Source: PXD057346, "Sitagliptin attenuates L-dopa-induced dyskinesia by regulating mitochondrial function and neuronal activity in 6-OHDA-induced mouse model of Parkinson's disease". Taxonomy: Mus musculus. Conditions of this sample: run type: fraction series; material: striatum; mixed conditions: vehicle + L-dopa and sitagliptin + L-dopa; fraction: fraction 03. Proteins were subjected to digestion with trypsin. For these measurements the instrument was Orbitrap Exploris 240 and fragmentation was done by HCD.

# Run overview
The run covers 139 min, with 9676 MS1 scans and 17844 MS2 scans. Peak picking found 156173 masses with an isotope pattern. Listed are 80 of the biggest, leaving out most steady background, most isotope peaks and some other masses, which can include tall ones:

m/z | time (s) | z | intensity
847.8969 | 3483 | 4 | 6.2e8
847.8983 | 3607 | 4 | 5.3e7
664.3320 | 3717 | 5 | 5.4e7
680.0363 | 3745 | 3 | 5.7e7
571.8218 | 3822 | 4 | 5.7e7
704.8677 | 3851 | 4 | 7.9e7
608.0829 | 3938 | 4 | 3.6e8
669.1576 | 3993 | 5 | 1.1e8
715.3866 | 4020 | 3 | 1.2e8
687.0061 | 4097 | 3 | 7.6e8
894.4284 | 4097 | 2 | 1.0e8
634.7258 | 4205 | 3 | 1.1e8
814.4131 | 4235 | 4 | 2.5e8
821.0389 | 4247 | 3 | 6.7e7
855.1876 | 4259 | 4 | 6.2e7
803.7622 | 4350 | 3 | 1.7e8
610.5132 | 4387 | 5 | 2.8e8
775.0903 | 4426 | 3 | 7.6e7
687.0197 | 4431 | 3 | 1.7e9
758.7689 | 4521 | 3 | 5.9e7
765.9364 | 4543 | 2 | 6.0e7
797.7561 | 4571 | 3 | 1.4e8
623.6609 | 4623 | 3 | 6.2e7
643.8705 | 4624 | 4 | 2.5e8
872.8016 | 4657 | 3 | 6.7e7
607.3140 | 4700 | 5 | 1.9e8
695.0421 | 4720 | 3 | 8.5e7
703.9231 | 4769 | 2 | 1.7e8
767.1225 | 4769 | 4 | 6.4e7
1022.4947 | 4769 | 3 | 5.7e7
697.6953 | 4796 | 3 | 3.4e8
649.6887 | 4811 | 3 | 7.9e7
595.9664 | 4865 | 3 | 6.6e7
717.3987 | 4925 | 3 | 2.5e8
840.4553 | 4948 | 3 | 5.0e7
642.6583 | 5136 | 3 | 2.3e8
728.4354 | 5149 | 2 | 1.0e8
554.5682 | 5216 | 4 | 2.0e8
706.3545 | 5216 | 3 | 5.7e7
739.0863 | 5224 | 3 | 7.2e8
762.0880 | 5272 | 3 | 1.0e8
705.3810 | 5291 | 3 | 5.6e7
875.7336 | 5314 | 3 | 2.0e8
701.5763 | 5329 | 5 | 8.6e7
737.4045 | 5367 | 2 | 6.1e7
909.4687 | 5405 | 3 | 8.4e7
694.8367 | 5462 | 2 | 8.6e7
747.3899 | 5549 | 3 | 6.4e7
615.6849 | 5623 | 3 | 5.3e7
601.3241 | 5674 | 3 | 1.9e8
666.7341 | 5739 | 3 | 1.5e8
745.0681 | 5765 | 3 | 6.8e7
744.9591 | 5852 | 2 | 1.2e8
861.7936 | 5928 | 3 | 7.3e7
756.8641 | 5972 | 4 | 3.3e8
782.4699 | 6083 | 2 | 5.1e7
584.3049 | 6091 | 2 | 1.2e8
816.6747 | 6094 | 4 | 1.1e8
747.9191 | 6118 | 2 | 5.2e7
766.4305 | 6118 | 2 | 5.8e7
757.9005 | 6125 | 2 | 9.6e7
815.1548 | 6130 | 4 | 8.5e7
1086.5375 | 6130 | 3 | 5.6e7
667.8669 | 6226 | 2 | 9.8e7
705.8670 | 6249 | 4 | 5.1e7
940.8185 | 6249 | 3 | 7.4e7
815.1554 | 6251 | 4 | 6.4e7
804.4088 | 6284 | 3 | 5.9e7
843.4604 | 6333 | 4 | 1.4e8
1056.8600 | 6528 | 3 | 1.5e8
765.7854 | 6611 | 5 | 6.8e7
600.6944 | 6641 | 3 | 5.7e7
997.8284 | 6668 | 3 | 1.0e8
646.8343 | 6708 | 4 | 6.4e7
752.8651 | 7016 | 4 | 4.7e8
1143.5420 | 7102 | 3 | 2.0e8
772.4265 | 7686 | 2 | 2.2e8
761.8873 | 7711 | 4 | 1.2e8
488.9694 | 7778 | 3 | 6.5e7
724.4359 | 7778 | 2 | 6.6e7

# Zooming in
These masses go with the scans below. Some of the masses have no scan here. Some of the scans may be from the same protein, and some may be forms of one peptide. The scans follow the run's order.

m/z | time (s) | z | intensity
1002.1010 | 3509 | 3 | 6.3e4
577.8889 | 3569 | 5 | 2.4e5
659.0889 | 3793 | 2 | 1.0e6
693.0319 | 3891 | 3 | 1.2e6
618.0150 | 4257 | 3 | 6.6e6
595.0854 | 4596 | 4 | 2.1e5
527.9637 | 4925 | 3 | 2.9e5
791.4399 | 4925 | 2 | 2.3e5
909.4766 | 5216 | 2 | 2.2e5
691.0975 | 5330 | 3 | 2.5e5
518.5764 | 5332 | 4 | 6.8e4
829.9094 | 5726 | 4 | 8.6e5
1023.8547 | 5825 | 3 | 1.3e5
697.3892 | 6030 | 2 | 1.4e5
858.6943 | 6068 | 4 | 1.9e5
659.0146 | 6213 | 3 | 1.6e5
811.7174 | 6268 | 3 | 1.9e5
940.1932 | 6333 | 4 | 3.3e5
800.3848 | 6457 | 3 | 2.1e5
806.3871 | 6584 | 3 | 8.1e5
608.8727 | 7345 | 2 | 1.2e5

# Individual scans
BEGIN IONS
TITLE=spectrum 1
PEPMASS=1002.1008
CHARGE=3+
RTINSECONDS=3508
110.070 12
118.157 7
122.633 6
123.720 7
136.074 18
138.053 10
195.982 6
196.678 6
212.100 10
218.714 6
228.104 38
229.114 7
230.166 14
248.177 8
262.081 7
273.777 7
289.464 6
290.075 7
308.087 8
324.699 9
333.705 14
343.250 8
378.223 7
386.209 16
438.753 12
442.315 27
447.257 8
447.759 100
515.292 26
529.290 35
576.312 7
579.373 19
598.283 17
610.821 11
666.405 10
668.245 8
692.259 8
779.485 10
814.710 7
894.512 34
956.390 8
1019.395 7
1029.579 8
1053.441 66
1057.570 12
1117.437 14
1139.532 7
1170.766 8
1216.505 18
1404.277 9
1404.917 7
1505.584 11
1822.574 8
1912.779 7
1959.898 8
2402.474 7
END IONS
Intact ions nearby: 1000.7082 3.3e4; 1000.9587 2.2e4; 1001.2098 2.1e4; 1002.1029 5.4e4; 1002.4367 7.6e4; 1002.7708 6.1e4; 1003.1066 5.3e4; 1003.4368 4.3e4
Plausible peptides:
- [TMT6plex]-IVHSLDYYNTC[Carbamidomethyl]EYPNEDEM[Oxidation]PNR, probability 90%
Protein: Serrate RNA effector molecule homolog (Srrt, Q99MR6)
Fragment ions: immonium H at 110.07, immonium Y at 136.07, int. PN at 212.10, int. LD at 229.11, tag ion at 230.17, int. TC[Carbamidomethyl] at 262.08, int. C[Carbamidomethyl]E at 290.08, b4-H2O^2 at 324.70, b4^2 at 333.71, b1 at 343.25, y3 at 386.21, b6-H2O^2 at 438.75, b2 at 442.32, b6^2 at 447.76, b7^2 at 529.29, b3 at 579.37, y5-CH4SO at 598.28, b8^2 at 610.82, b4 at 666.41, b5 at 779.49, b6 at 894.51, y8-CH4SO at 956.39, a7 at 1029.58, y9-CH4SO at 1053.44, b7 at 1057.57, y9 at 1117.44, y10-CH4SO at 1216.51

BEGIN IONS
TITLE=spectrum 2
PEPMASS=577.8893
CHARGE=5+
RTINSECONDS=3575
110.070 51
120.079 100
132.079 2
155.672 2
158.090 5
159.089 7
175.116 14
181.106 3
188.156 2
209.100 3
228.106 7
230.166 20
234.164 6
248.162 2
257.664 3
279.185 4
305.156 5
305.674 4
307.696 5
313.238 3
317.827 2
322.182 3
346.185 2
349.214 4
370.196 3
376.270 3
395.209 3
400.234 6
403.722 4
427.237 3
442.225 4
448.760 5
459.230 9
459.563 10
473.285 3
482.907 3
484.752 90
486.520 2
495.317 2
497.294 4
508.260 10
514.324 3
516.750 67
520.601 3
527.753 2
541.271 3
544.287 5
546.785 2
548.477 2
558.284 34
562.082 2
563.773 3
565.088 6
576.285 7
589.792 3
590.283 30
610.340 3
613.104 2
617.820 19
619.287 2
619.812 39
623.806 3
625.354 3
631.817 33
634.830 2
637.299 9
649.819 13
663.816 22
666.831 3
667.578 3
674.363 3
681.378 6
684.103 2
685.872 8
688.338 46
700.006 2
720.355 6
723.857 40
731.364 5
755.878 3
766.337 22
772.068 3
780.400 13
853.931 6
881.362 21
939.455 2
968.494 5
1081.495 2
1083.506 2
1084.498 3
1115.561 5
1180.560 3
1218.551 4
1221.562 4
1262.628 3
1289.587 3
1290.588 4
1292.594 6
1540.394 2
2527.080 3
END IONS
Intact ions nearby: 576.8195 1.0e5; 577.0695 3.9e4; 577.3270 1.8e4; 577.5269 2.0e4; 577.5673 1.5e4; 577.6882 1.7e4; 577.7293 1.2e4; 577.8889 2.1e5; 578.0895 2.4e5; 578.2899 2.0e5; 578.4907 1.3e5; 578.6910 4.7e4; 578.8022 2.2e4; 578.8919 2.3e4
Plausible peptides:
- [TMT6plex]-RQQM[Oxidation]QDFFLAHK[TMT6plex]DEEWFR, probability 99%
Protein: Serrate RNA effector molecule homolog (Srrt, Q99MR6)
Fragment ions: immonium H at 110.07, immonium F at 120.08, y1-NH3 at 158.09, immonium W at 159.09, y1 at 175.12, int. AH-CO at 181.11, int. AH at 209.10, tag ion at 230.17, b2^2 at 257.66, y2-NH3 at 305.16, y2 at 322.18, b4^2 at 395.21, y8^3 at 459.23, y8^3 M+1 at 459.56, int. K[TMT6plex]D at 473.29, y9^3 at 482.91, int. HK[TMT6plex] at 495.32, b2-NH3 at 497.29, y3 at 508.26, b2 at 514.32, b6^2 at 516.75, y10^3 at 520.60, p-CH4SO^5 at 565.09, b7^2 at 590.28, int. HK[TMT6plex]D at 610.34, y4-H2O at 619.29, y7^2 at 619.81, b3-NH3 at 625.35, y4 at 637.30, b8^2 at 663.82, int. AHK[TMT6plex]D at 681.38, y8^2 at 688.34, b9^2 at 720.36, y9^2 at 723.86, int. K[TMT6plex]DEE at 731.36, b10^2 at 755.88, y5 at 766.34, y10^2 at 780.40, y11^2 at 853.93, y6 at 881.36, b6-CH4SO at 968.49, b7-CH4SO at 1115.56, b8-CH4SO at 1262.63

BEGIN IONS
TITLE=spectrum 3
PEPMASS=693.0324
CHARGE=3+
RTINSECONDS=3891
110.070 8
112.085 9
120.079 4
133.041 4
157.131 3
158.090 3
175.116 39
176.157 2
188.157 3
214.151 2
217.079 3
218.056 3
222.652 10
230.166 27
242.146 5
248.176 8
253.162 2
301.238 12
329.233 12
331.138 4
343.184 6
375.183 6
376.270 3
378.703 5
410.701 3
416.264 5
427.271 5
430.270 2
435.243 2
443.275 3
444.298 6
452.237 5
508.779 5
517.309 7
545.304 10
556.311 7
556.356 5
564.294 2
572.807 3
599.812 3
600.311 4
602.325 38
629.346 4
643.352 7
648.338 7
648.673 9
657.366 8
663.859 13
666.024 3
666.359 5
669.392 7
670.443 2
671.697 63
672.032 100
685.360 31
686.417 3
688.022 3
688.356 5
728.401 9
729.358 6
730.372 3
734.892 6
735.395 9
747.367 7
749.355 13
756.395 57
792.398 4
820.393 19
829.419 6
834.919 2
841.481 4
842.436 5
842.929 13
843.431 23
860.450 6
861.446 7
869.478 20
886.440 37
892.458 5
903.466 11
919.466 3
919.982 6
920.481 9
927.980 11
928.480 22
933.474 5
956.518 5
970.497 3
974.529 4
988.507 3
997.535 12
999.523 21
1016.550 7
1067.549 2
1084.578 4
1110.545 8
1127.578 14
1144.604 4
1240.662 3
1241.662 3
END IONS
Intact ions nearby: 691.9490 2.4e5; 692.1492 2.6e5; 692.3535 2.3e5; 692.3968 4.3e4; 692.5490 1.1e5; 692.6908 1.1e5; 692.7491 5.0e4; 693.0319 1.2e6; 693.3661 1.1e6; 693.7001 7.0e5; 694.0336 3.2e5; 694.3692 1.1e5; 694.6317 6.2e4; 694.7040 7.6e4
Plausible peptides:
- [TMT6plex]-VSEGM[Oxidation]ALQLGC[Carbamidomethyl]LELRR, probability 99%
Protein: Protein-tyrosine kinase 2-beta (Ptk2b, Q9QVP9)
Fragment ions: immonium R-NH3 at 112.09, immonium C(cam) at 133.04, y1-NH3 at 158.09, y1 at 175.12, y3^2 at 222.65, tag ion at 230.17, a1 at 301.24, b1 at 329.23, int. LGC[Carbamidomethyl] at 331.14, b2 at 416.26, y3-NH3 at 427.27, y3 at 444.30, y7^2 at 452.24, y8^2 at 508.78, a3 at 517.31, b3 at 545.30, y4-NH3 at 556.31, y9-NH3^2 at 564.29, y9^2 at 572.81, b4 at 602.33, y10^2 at 629.35, y5-NH3 at 669.39, p-CH4SO^3 at 671.70, p-CH4SO^3 M+1 at 672.03, b5-CH4SO at 685.36, y5 at 686.42, b5 at 749.36, b6-CH4SO at 756.40, a6 at 792.40, b6 at 820.39, y6-NH3 at 829.42, b7-CH4SO at 869.48, y7-NH3 at 886.44, y7 at 903.47, b7 at 933.47, b8-CH4SO at 997.54, y8-NH3 at 999.52, y8 at 1016.55, y9-NH3 at 1127.58, y9 at 1144.60, y10-NH3 at 1240.66, y10-NH3 M+1 at 1241.66

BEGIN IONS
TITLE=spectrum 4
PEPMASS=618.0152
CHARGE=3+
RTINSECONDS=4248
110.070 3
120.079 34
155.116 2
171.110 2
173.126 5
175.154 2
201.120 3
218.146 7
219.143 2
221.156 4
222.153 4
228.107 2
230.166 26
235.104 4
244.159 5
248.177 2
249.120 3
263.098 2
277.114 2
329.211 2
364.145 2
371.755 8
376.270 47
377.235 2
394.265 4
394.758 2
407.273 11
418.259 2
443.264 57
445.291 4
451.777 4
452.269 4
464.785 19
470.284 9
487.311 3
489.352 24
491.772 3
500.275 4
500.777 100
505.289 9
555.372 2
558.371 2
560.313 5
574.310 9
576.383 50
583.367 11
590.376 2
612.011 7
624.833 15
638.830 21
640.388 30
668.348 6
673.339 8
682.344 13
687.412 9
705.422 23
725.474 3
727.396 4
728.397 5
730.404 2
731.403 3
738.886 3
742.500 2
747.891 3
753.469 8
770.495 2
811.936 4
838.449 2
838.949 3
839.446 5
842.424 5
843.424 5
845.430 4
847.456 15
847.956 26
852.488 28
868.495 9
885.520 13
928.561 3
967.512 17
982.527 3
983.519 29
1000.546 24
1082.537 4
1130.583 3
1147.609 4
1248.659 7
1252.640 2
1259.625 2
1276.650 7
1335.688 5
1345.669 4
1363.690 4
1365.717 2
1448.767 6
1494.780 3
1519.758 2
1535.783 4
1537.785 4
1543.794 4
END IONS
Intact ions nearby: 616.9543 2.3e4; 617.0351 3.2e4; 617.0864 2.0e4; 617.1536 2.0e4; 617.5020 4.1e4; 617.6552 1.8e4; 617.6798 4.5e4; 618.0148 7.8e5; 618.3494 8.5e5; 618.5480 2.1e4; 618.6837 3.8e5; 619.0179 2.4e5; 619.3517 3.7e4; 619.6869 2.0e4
Plausible peptides:
- [TMT6plex]-TRLGLDDFESLK[TMT6plex], probability 99%
Protein: Serine/threonine-protein kinase 38-like (Stk38l, Q7TSE6)
Fragment ions: immonium F at 120.08, int. LG at 171.11, int. SL-CO at 173.13, int. SL at 201.12, tag ion at 230.17, int. DF-CO at 235.10, b2^2 at 244.16, int. FE-CO at 249.12, int. DF at 263.10, int. FE at 277.11, b4^2 at 329.21, int. FES at 364.15, y1 at 376.27, b5-NH3^2 at 377.24, b6^2 at 443.26, b2-NH3 at 470.28, b2 at 487.31, y2 at 489.35, b7-H2O^2 at 491.77, b7^2 at 500.78, y3-H2O at 558.37, b8^2 at 574.31, y3 at 576.38, b3-NH3 at 583.37, p-H2O^3 at 612.01, b9^2 at 638.83, b4-NH3 at 640.39, b10-H2O^2 at 673.34, b10^2 at 682.34, y4-H2O at 687.41, y4 at 705.42, b11^2 at 738.89, a5 at 742.50, b5-NH3 at 753.47, b5 at 770.50, y5 at 852.49, b6-NH3 at 868.50, b6 at 885.52, y6 at 967.51, b7-H2O at 982.53, b7-NH3 at 983.52, b7 at 1000.55, y7 at 1082.54, b8-NH3 at 1130.58, b8 at 1147.61, a9 at 1248.66, y9 at 1252.64, b9-NH3 at 1259.63, b9 at 1276.65, a10 at 1335.69, b10-H2O at 1345.67, b10 at 1363.69, y10 at 1365.72

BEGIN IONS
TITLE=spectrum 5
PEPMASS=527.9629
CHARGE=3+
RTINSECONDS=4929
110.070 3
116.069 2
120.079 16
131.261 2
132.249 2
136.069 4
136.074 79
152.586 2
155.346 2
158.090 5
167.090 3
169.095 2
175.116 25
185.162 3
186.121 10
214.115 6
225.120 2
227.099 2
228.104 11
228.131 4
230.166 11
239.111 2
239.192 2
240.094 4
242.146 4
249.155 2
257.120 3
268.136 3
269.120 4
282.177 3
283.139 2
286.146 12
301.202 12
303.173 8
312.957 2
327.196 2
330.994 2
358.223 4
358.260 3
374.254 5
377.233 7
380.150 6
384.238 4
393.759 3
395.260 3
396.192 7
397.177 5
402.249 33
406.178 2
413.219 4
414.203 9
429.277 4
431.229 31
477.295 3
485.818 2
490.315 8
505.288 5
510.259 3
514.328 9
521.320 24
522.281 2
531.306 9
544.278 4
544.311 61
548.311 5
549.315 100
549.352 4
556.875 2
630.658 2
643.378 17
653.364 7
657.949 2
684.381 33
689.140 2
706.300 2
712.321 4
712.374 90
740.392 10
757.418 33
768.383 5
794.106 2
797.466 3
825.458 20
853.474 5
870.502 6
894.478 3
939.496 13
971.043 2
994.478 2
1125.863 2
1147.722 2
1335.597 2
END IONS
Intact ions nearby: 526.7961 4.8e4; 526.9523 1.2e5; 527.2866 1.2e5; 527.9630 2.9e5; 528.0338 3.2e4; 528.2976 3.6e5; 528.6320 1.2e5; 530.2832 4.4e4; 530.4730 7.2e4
Plausible peptides:
- [TMT6plex]-ATFYLNVLQQR, probability 99%
Protein: Coatomer subunit gamma-2 (Copg2, Q9QXK3)
Fragment ions: immonium F at 120.08, immonium Y at 136.07, y1-NH3 at 158.09, y1 at 175.12, int. NV-CO at 186.12, int. NV at 214.12, int. LN at 228.13, tag ion at 230.17, int. LQ at 242.15, int. QQ at 257.12, y2-NH3 at 286.15, b1 at 301.20, y2 at 303.17, int. LNV at 327.20, a2 at 374.25, b2-H2O at 384.24, b2 at 402.25, y3-H2O at 413.22, y3-NH3 at 414.20, y3 at 431.23, a3 at 521.32, p-NH3^3 at 522.28, b3-H2O at 531.31, y4 at 544.31, b3 at 549.32, y5 at 643.38, a4 at 684.38, b4 at 712.37, y6-NH3 at 740.39, y6 at 757.42, a5 at 797.47, b5 at 825.46, y7-NH3 at 853.47, y7 at 870.50, b6 at 939.50

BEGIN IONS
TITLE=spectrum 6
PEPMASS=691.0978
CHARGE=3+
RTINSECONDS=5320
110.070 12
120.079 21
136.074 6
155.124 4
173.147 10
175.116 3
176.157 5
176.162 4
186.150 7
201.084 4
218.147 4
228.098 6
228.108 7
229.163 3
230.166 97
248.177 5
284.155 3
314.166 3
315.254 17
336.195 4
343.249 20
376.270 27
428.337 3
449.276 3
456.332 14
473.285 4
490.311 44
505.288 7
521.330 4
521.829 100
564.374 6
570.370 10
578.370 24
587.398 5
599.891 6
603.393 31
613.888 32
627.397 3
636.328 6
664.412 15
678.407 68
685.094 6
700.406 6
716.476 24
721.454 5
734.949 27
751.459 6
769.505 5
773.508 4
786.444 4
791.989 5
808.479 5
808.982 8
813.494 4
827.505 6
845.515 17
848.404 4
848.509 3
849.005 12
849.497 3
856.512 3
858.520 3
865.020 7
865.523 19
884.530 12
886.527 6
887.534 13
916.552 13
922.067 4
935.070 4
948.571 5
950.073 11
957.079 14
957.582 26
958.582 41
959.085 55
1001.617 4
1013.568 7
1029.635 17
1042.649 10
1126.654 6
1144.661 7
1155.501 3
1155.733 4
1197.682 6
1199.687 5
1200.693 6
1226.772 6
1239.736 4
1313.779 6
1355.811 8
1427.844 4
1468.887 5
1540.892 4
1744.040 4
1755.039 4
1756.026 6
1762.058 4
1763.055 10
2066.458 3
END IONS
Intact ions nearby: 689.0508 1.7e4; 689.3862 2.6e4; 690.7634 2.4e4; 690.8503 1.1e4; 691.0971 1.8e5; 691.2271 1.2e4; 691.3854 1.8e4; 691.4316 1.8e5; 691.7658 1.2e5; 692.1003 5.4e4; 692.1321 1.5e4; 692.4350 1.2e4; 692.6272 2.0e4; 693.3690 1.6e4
Plausible peptides:
- [TMT6plex]-LLNK[TMT6plex]DLAELINK[TMT6plex], probability 99%
Protein: Protein-tyrosine kinase 2-beta (Ptk2b, Q9QVP9)
Fragment ions: int. AE at 201.08, tag ion at 230.17, int. LAE at 314.17, a1 at 315.25, b1 at 343.25, y1 at 376.27, a2 at 428.34, b2 at 456.33, y2-NH3 at 473.29, y2 at 490.31, b5^2 at 521.83, b3 at 570.37, b6^2 at 578.37, y3 at 603.39, b7^2 at 613.89, b8^2 at 678.41, p-H2O^3 at 685.09, int. LNK[TMT6plex]D at 700.41, y4 at 716.48, b9^2 at 734.95, y9^2 at 751.46, y10^2 at 808.48, y10^2 M+1 at 808.98, y5-H2O at 827.51, y5 at 845.52, b11^2 at 848.51, y11-NH3^2 at 856.51, y11^2 at 865.02, y6 at 916.55, y7 at 1029.64, b5 at 1042.65, y8-H2O at 1126.65, y8 at 1144.66, b6 at 1155.73, b7 at 1226.77, b8 at 1355.81, b9 at 1468.89

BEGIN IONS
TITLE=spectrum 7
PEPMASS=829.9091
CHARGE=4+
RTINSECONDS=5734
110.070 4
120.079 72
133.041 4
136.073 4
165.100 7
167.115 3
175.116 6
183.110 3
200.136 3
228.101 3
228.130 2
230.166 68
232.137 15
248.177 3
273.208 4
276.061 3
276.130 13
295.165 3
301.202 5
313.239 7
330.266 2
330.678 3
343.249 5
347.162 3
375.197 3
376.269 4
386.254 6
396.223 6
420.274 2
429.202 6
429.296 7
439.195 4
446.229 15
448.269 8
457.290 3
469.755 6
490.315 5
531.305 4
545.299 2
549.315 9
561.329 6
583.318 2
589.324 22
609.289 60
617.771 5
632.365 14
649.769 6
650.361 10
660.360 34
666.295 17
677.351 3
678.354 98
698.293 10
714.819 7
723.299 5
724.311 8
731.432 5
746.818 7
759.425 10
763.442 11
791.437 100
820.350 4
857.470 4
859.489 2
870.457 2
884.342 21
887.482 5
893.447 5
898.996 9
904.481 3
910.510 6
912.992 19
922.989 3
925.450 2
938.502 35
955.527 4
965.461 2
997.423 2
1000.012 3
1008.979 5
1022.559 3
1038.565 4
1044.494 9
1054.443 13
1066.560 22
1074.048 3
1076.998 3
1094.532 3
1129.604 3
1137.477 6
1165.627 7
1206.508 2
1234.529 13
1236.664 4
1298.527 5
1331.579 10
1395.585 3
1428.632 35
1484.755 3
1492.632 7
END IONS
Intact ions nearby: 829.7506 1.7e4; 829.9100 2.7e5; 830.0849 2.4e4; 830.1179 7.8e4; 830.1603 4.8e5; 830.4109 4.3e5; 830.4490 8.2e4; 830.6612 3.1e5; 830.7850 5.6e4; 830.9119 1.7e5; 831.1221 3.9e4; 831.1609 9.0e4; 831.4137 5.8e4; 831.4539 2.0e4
Plausible peptides:
- [TMT6plex]-AFTELFQVAC[Carbamidomethyl]AK[TMT6plex]PPPM[Oxidation]GLC[Carbamidomethyl]DYPSSR, probability 99%
Protein: Tubulin--tyrosine ligase-like protein 12 (Ttll12, Q3UDE2)
Fragment ions: immonium F at 120.08, immonium C(cam) at 133.04, immonium Y at 136.07, y1 at 175.12, int. QV-CO at 200.14, int. QV at 228.13, tag ion at 230.17, a1 at 273.21, int. C[Carbamidomethyl]D at 276.06, int. FQ at 276.13, b1 at 301.20, int. FQV at 375.20, a2 at 420.27, y4-NH3 at 429.20, int. AK[TMT6plex] at 429.30, int. PPPM[Oxidation] at 439.20, y4 at 446.23, b2 at 448.27, b3-H2O at 531.31, b3 at 549.32, int. C[Carbamidomethyl]AK[TMT6plex] at 589.32, y5 at 609.29, y11-CH4SO^2 at 617.77, y11^2 at 649.77, a4 at 650.36, int. AC[Carbamidomethyl]AK[TMT6plex] at 660.36, y12-CH4SO^2 at 666.30, b4 at 678.35, y12^2 at 698.29, y13-CH4SO^2 at 714.82, y6 at 724.31, y13^2 at 746.82, a5 at 763.44, b5 at 791.44, y7 at 884.34, y14-CH4SO^2 at 893.45, b12-NH3^2 at 904.48, a6 at 910.51, b12^2 at 912.99, y14^2 at 925.45, b6 at 938.50, y8 at 997.42, a7 at 1038.57, y9 at 1054.44, b7 at 1066.56, y10-CH4SO at 1137.48, b8 at 1165.63, y11-CH4SO at 1234.53, b9 at 1236.66, y11 at 1298.53, y12-CH4SO at 1331.58, y12 at 1395.59, y13-CH4SO at 1428.63, y13 at 1492.63

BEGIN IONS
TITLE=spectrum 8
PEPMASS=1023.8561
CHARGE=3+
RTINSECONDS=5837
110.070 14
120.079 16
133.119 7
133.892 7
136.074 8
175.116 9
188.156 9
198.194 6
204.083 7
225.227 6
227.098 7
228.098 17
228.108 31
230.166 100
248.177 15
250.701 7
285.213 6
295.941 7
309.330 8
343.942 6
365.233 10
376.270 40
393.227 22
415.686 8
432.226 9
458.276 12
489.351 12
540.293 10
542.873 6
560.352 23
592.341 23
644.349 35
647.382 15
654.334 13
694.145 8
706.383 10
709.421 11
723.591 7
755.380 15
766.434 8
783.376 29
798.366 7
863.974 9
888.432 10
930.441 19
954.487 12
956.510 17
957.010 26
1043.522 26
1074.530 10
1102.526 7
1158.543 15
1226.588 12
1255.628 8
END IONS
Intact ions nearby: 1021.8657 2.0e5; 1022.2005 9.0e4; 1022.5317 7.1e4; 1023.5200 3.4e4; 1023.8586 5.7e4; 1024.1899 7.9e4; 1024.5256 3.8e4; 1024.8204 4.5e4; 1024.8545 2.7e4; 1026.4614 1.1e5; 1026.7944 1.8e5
Plausible peptides:
- [TMT6plex]-YFNEFLDGELK[TMT6plex]SDVFTNSEK[TMT6plex], probability 99%
Protein: Exocyst complex component 5 (Exoc5, Q3TPX4)
Fragment ions: immonium F at 120.08, immonium Y at 136.07, tag ion at 230.17, a1 at 365.23, y1 at 376.27, b1 at 393.23, b2 at 540.29, y3 at 592.34, b3 at 654.33, y4 at 706.38, a4 at 755.38, b4 at 783.38, b5 at 930.44, y6 at 954.49, y13^2 at 956.51, y13^2 M+1 at 957.01, b6 at 1043.52, b7 at 1158.54, y9 at 1255.63

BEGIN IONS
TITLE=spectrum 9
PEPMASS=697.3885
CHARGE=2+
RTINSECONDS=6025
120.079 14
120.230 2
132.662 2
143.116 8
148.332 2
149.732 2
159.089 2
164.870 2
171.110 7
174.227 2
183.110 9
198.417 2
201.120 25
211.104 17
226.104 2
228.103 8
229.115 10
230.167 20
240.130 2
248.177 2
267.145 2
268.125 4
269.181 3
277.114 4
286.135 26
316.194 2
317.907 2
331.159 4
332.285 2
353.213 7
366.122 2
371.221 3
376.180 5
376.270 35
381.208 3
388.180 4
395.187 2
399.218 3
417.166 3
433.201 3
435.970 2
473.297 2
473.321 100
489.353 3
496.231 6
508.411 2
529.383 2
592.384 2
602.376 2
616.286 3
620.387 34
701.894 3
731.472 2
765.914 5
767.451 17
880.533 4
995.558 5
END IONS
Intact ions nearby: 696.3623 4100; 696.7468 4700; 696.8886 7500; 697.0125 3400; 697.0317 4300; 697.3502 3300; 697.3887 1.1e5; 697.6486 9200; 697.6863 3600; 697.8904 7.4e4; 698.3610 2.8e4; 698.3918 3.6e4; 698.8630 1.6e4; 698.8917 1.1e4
Plausible peptides:
- EVGLDLFFPK[TMT6plex], probability 99%
Protein: Protein-tyrosine kinase 2-beta (Ptk2b, Q9QVP9)
Fragment ions: immonium F at 120.08, int. GL-CO at 143.12, int. GL at 171.11, a2 at 201.12, b2-H2O at 211.10, b2 at 229.12, tag ion at 230.17, b3-H2O at 268.13, b3 at 286.14, a4 at 371.22, int. DLF at 376.18, y1 at 376.27, b4-H2O at 381.21, b4 at 399.22, y2 at 473.32, b5-H2O at 496.23, y3-H2O at 602.38, y3 at 620.39, y4 at 767.45, y5 at 880.53, y6 at 995.56

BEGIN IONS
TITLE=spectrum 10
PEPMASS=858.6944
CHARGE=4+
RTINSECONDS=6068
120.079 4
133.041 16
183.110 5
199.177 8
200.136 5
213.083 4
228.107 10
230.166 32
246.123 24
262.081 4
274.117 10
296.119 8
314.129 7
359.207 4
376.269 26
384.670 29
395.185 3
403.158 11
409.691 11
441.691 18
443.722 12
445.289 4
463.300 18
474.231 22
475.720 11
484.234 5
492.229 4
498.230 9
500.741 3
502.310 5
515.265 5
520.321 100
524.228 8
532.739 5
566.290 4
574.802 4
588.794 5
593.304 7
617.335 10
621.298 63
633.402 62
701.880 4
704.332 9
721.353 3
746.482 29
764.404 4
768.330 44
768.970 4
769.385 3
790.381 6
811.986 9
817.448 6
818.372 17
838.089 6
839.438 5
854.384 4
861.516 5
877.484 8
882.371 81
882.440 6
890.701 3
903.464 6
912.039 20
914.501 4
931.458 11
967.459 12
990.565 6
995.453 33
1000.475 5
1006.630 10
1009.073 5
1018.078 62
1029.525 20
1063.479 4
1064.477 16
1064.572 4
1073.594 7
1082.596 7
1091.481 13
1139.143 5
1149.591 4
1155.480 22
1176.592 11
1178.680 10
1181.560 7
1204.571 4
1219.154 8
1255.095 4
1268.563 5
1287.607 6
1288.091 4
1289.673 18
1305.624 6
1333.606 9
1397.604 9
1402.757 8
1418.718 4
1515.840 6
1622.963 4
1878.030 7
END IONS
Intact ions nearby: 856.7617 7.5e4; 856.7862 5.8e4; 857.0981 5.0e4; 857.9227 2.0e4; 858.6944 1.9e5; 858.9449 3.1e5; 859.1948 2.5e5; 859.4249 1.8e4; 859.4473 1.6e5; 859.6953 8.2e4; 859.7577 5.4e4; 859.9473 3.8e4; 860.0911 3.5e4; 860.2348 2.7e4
Plausible peptides:
- [TMT6plex]-EDFM[Oxidation]NIC[Carbamidomethyl]IEPDTVSK[TMT6plex]GDFIIIGSK[TMT6plex], probability 99%
Protein: Acylglycerol kinase, mitochondrial (Agk, Q9ESW4)
Fragment ions: immonium F at 120.08, immonium C(cam) at 133.04, int. PD at 213.08, tag ion at 230.17, int. IC[Carbamidomethyl]-CO at 246.12, int. M[Oxidation]N at 262.08, int. IC[Carbamidomethyl] at 274.12, int. PDT-H2O at 296.12, int. PDT at 314.13, b1 at 359.21, y1 at 376.27, int. C[Carbamidomethyl]IE at 403.16, y2-H2O at 445.29, y2 at 463.30, b2 at 474.23, y3-H2O at 502.31, y3 at 520.32, a3 at 593.30, int. SK[TMT6plex]GD at 617.34, b3 at 621.30, y4 at 633.40, b4-CH4SO at 704.33, y5 at 746.48, b4 at 768.33, y11^2 at 811.99, b5-CH4SO at 818.37, y12^2 at 861.52, b5 at 882.37, y13^2 at 912.04, b6-CH4SO at 931.46, a6 at 967.46, b6 at 995.45, y7 at 1006.63, y15-H2O^2 at 1009.07, y15^2 at 1018.08, y16-H2O^2 at 1073.59, y16^2 at 1082.60, b7-CH4SO at 1091.48, y17^2 at 1139.14, b7 at 1155.48, y9 at 1178.68, b8-CH4SO at 1204.57, y18^2 at 1219.15, b8 at 1268.56, b9-CH4SO at 1333.61, b9 at 1397.60, y11 at 1622.96

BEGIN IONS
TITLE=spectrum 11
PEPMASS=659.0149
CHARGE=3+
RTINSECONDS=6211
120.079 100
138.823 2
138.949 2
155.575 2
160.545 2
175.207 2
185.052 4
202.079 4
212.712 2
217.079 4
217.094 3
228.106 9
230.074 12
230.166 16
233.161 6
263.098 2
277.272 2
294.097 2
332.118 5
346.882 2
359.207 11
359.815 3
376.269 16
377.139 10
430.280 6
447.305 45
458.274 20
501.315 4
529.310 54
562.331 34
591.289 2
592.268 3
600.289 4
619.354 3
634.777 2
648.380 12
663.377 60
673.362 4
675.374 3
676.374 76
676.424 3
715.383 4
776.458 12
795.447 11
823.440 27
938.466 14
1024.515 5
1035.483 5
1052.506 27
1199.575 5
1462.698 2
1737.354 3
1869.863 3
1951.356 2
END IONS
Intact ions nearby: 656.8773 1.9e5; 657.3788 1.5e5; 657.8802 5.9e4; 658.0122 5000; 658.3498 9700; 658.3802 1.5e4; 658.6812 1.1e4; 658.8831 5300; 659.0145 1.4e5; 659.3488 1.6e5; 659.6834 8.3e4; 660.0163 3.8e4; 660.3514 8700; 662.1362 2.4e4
Plausible peptides:
- [TMT6plex]-EVAFFN[Deamidated]NFLTDAK[TMT6plex], probability 95%
Protein: Serrate RNA effector molecule homolog (Srrt, Q99MR6)
Fragment ions: immonium F at 120.08, int. N[Deamidated]N-CO at 202.08, int. TD at 217.08, int. N[Deamidated]N at 230.07, tag ion at 230.17, int. FN[Deamidated] at 263.10, b1 at 359.21, y1 at 376.27, int. FN[Deamidated]N at 377.14, a2 at 430.28, y2 at 447.31, b2 at 458.27, a3 at 501.32, b3 at 529.31, y3 at 562.33, a4 at 648.38, y4 at 663.38, b4 at 676.37, y5 at 776.46, a5 at 795.45, b5 at 823.44, b6 at 938.47, a7 at 1024.52, b7-NH3 at 1035.48, b7 at 1052.51, b8 at 1199.58

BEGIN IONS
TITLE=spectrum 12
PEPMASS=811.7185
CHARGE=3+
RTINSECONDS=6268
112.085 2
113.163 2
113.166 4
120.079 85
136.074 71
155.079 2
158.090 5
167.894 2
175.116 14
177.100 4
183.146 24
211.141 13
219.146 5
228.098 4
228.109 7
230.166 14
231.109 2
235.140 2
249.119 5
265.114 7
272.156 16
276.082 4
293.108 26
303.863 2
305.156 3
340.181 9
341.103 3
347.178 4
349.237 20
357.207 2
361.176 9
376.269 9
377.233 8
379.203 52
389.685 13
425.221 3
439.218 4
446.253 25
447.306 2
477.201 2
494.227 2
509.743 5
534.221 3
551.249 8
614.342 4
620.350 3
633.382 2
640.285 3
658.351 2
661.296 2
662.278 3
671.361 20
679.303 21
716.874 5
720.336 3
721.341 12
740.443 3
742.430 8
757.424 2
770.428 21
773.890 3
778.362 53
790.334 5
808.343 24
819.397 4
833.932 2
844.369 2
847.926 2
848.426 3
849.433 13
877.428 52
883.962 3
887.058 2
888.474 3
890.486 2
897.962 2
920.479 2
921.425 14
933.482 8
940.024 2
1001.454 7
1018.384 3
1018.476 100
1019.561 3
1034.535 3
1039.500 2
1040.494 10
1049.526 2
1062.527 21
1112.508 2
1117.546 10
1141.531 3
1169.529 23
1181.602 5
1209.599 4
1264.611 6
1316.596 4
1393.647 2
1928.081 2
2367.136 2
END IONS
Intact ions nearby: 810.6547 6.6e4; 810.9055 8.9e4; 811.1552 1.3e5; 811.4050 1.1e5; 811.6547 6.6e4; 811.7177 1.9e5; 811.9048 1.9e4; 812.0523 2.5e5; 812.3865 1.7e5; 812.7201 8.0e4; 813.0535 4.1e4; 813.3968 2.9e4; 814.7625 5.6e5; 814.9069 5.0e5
Plausible peptides:
- [TMT6plex]-FC[Carbamidomethyl]P[Oxidation]AGVYEFVPLEQGDGFR, probability 75%
- another sequence or form, probability 25%
Protein: Electron transfer flavoprotein-ubiquinone oxidoreductase, mitochondrial (Etfdh, Q921G7), if the peptide is right
Fragment ions: immonium R-NH3 at 112.09, immonium F at 120.08, immonium Y at 136.07, y1-NH3 at 158.09, y1 at 175.12, int. PL-CO at 183.15, int. PL at 211.14, tag ion at 230.17, int. YE-CO at 265.11, int. YE at 293.11, y2-NH3 at 305.16, int. PLE at 340.18, a1 at 349.24, b1 at 377.23, y3 at 379.20, y4-NH3 at 477.20, y4 at 494.23, y9^2 at 509.74, y5-NH3 at 534.22, y5 at 551.25, int. PLEQGD at 640.29, y6-H2O at 661.30, y6-NH3 at 662.28, y6 at 679.30, b4 at 721.34, b5 at 778.36, y7-H2O at 790.33, y7 at 808.34, a6 at 849.43, b6 at 877.43, y8 at 921.43, y9-NH3 at 1001.45, y9 at 1018.48, b7 at 1040.49, y10 at 1117.55, a8 at 1141.53, b8 at 1169.53, y11 at 1264.61, b9 at 1316.60, y12 at 1393.65

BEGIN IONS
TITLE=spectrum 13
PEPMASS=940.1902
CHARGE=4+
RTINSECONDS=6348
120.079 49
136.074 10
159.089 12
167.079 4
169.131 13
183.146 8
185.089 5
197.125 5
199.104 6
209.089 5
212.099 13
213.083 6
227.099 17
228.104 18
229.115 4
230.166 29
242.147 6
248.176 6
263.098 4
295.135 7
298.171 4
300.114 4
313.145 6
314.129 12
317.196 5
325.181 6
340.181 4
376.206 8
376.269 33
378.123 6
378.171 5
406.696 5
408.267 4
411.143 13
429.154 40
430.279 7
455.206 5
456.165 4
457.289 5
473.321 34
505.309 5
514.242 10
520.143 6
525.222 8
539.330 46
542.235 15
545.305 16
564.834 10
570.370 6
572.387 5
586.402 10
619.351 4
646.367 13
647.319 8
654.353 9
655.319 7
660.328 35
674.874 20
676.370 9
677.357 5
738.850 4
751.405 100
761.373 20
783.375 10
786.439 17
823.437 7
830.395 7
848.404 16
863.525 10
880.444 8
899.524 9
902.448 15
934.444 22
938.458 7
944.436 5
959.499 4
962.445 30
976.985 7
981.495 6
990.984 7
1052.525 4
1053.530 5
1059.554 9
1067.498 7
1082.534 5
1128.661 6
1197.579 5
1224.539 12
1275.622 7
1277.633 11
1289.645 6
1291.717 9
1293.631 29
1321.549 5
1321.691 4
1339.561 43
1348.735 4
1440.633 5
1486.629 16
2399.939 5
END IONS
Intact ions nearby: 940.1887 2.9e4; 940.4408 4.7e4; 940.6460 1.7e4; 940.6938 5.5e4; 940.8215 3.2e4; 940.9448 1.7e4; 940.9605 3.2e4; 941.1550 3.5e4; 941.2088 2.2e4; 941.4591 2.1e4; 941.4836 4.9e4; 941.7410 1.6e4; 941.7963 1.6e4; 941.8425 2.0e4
Plausible peptides:
- [TMT6plex]-SIDDTSNFDDFPESDILQPVPNTTEPDYK[TMT6plex], probability 99%
Protein: Serine/threonine-protein kinase 38-like (Stk38l, Q7TSE6)
Fragment ions: immonium F at 120.08, immonium Y at 136.07, int. PV-CO at 169.13, int. PD-CO at 185.09, int. PV at 197.13, int. PE-CO at 199.10, int. PE-H2O at 209.09, int. PN at 212.10, int. PD at 213.08, int. PE at 227.10, int. ID at 229.12, tag ion at 230.17, int. LQ at 242.15, int. FD at 263.10, int. PNT-H2O at 295.14, int. PNT at 313.15, int. PES at 314.13, b1 at 317.20, int. QPV at 325.18, y4^2 at 376.21, y1 at 376.27, int. FDD at 378.12, int. PESD at 429.15, b2 at 430.28, y2 at 539.33, int. PESDI at 542.24, b3 at 545.31, y9^2 at 647.32, y3 at 654.35, int. PESDIL at 655.32, b4 at 660.33, y4 at 751.41, b5 at 761.37, b6-H2O at 830.40, b6 at 848.40, y5 at 880.44, b7-H2O at 944.44, b7 at 962.45, y6 at 981.50, y7 at 1082.53, b9 at 1224.54, y9-H2O at 1275.62, y9 at 1293.63, b10-H2O at 1321.55, b10 at 1339.56, b11 at 1486.63

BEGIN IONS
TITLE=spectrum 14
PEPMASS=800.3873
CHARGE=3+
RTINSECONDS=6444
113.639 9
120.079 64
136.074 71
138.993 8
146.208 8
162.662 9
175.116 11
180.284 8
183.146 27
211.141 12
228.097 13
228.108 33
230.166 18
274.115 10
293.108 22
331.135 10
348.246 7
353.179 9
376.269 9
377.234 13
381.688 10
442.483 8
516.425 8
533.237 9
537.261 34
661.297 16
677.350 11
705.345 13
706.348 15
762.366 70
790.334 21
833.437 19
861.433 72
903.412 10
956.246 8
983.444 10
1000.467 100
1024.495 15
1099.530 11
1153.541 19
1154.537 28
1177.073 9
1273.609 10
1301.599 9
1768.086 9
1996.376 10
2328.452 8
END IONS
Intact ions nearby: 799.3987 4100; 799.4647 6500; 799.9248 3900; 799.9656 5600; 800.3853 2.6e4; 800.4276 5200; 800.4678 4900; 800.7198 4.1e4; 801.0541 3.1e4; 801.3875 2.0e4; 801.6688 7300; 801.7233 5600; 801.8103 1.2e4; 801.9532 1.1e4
Plausible peptides:
- [TMT6plex]-FC[Carbamidomethyl]PAGVYEFVPLEQGD[Dehydrated]GFR, probability 85%
- another sequence or form, probability 15%
Protein: Electron transfer flavoprotein-ubiquinone oxidoreductase, mitochondrial (Etfdh, Q921G7)
Fragment ions: immonium F at 120.08, immonium Y at 136.07, y1 at 175.12, int. PL-CO at 183.15, int. PL at 211.14, tag ion at 230.17, int. YE at 293.11, b1 at 377.23, y5 at 533.24, b2 at 537.26, y6 at 661.30, a4 at 677.35, b4 at 705.35, b5 at 762.37, y7 at 790.33, a6 at 833.44, b6 at 861.43, y8 at 903.41, y9-NH3 at 983.44, y9 at 1000.47, b7 at 1024.50, y10 at 1099.53, b8 at 1153.54

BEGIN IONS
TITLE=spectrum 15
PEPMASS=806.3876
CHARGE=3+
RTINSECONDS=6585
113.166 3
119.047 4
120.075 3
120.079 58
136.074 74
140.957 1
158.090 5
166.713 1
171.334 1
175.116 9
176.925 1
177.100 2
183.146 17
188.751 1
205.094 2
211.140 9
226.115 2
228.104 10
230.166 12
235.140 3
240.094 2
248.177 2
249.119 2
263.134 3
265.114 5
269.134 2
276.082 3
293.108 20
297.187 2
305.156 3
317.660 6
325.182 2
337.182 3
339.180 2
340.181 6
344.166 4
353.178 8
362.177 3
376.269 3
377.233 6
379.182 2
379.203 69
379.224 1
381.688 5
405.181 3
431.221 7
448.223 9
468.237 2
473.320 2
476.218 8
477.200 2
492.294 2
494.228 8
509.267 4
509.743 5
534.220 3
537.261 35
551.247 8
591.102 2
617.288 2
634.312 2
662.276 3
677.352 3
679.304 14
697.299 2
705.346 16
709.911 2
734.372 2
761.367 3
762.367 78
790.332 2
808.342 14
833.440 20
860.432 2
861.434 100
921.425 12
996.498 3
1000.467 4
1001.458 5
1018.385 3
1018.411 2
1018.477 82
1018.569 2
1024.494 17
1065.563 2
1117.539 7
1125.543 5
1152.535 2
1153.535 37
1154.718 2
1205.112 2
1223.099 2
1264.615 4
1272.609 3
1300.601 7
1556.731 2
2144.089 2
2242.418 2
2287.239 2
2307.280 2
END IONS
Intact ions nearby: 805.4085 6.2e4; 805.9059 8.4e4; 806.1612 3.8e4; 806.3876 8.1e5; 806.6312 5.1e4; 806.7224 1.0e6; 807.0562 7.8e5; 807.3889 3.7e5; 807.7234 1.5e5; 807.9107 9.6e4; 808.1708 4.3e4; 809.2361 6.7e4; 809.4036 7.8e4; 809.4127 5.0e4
Compared with scan 14, this peptide measures about 18.00 Da heavier. Shared peaks include scan 14's b1, b2, b4, b5, b6, b7, b8 and y1. Shifted by that mass: that scan's y5 to 551.25, y6 to 679.30, y7 to 808.34, y8 to 921.43, y9 to 1018.48.
Plausible peptides:
- [TMT6plex]-FC[Carbamidomethyl]PAGVYEFVPLEQGDGFR, probability 99%
Protein: Electron transfer flavoprotein-ubiquinone oxidoreductase, mitochondrial (Etfdh, Q921G7)
Fragment ions: immonium F at 120.08, immonium Y at 136.07, y1-NH3 at 158.09, y1 at 175.12, int. GF-CO at 177.10, int. PL-CO at 183.15, int. GF at 205.09, int. PL at 211.14, int. PAG at 226.12, tag ion at 230.17, int. VY-CO at 235.14, int. VY at 263.13, int. YE-CO at 265.11, int. YE at 293.11, y2-NH3 at 305.16, int. PAGV at 325.18, int. PLE at 340.18, y3-NH3 at 362.18, b1 at 377.23, y3 at 379.20, int. PLEQ at 468.24, y4-H2O at 476.22, y4-NH3 at 477.20, y4 at 494.23, a2 at 509.27, y9^2 at 509.74, y5-NH3 at 534.22, b2 at 537.26, y5 at 551.25, b3 at 634.31, y6-NH3 at 662.28, a4 at 677.35, y6 at 679.30, b4 at 705.35, a5 at 734.37, b5 at 762.37, y7-H2O at 790.33, y7 at 808.34, a6 at 833.44, b6 at 861.43, y8 at 921.43, a7 at 996.50, y9-H2O at 1000.47, y9-NH3 at 1001.46, y9 at 1018.48, b7 at 1024.49, y10 at 1117.54, a8 at 1125.54, b8 at 1153.54, y11 at 1264.62, a9 at 1272.61, b9 at 1300.60

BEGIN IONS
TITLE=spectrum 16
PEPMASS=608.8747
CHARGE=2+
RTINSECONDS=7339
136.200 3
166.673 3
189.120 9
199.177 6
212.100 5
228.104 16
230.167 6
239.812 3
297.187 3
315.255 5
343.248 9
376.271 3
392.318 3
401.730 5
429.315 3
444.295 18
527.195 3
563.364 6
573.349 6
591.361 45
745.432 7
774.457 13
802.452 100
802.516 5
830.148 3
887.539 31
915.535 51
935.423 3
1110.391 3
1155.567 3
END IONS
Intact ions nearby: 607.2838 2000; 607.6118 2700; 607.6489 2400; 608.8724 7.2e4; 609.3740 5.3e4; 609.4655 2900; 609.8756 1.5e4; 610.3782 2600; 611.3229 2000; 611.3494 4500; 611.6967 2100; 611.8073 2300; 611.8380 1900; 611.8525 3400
Plausible peptides:
- [TMT6plex]-LTFPGGLLIG, probability 90%
Protein: Electron transfer flavoprotein-ubiquinone oxidoreductase, mitochondrial (Etfdh, Q921G7)
Fragment ions: y2 at 189.12, int. PGG at 212.10, tag ion at 230.17, a1 at 315.26, b1 at 343.25, b2 at 444.30, a3 at 563.36, b3-H2O at 573.35, b3 at 591.36, b5 at 745.43, a6 at 774.46, b6 at 802.45, a7 at 887.54, b7 at 915.54

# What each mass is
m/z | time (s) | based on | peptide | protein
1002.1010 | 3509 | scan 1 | [TMT6plex]-IVHSLDYYNTC[Carbamidomethyl]EYPNEDEM[Oxidation]PNR | Srrt
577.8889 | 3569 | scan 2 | [TMT6plex]-RQQM[Oxidation]QDFFLAHK[TMT6plex]DEEWFR | Srrt
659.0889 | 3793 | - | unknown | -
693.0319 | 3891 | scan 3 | [TMT6plex]-VSEGM[Oxidation]ALQLGC[Carbamidomethyl]LELRR | Ptk2b
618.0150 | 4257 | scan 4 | [TMT6plex]-TRLGLDDFESLK[TMT6plex] | Stk38l
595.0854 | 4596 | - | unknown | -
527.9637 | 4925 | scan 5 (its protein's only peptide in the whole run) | [TMT6plex]-ATFYLNVLQQR | Copg2 (rests on one peptide)
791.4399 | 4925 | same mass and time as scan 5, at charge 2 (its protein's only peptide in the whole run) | [TMT6plex]-ATFYLNVLQQR | Copg2 (rests on one peptide)
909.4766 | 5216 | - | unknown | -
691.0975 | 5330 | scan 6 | [TMT6plex]-LLNK[TMT6plex]DLAELINK[TMT6plex] | Ptk2b
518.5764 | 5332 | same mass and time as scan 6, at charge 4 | [TMT6plex]-LLNK[TMT6plex]DLAELINK[TMT6plex] | Ptk2b
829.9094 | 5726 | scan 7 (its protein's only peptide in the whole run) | [TMT6plex]-AFTELFQVAC[Carbamidomethyl]AK[TMT6plex]PPPM[Oxidation]GLC[Carbamidomethyl]DYPSSR | Ttll12 (rests on one peptide)
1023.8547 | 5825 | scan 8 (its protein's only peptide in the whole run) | [TMT6plex]-YFNEFLDGELK[TMT6plex]SDVFTNSEK[TMT6plex] | Exoc5 (rests on one peptide)
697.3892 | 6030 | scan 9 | EVGLDLFFPK[TMT6plex] | Ptk2b
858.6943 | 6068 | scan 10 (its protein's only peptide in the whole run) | [TMT6plex]-EDFM[Oxidation]NIC[Carbamidomethyl]IEPDTVSK[TMT6plex]GDFIIIGSK[TMT6plex] | Agk (rests on one peptide)
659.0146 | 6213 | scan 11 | [TMT6plex]-EVAFFN[Deamidated]NFLTDAK[TMT6plex] | Srrt
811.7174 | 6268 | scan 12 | [TMT6plex]-FC[Carbamidomethyl]P[Oxidation]AGVYEFVPLEQGDGFR (uncertain) | Etfdh, if the peptide is right
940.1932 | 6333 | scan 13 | [TMT6plex]-SIDDTSNFDDFPESDILQPVPNTTEPDYK[TMT6plex] | Stk38l
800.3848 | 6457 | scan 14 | [TMT6plex]-FC[Carbamidomethyl]PAGVYEFVPLEQGD[Dehydrated]GFR | Etfdh
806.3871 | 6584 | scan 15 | [TMT6plex]-FC[Carbamidomethyl]PAGVYEFVPLEQGDGFR | Etfdh
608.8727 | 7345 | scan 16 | [TMT6plex]-LTFPGGLLIG | Etfdh

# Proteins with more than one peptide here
- Scans 1, 2 and 11: 3 peptides of Serrate RNA effector molecule homolog (Srrt, Q99MR6). These scans cover residues 181-198, 617-638 and 745-757 of its 875 residues.
- Scans 3, 6 and 9: 3 peptides of Protein-tyrosine kinase 2-beta (Ptk2b, Q9QVP9). These scans cover residues 170-185, 207-216 and 945-956 of its 1009 residues.
- Scans 4 and 13: 2 peptides of Serine/threonine-protein kinase 38-like (Stk38l, Q7TSE6). These scans cover residues 83-94 and 404-432 of its 464 residues.
- Scans 14, 15 and 16: 2 peptides of Electron transfer flavoprotein-ubiquinone oxidoreductase, mitochondrial (Etfdh, Q921G7). These scans cover residues 376-385 and 559-577 of its 616 residues. Scan 12 may belong here too.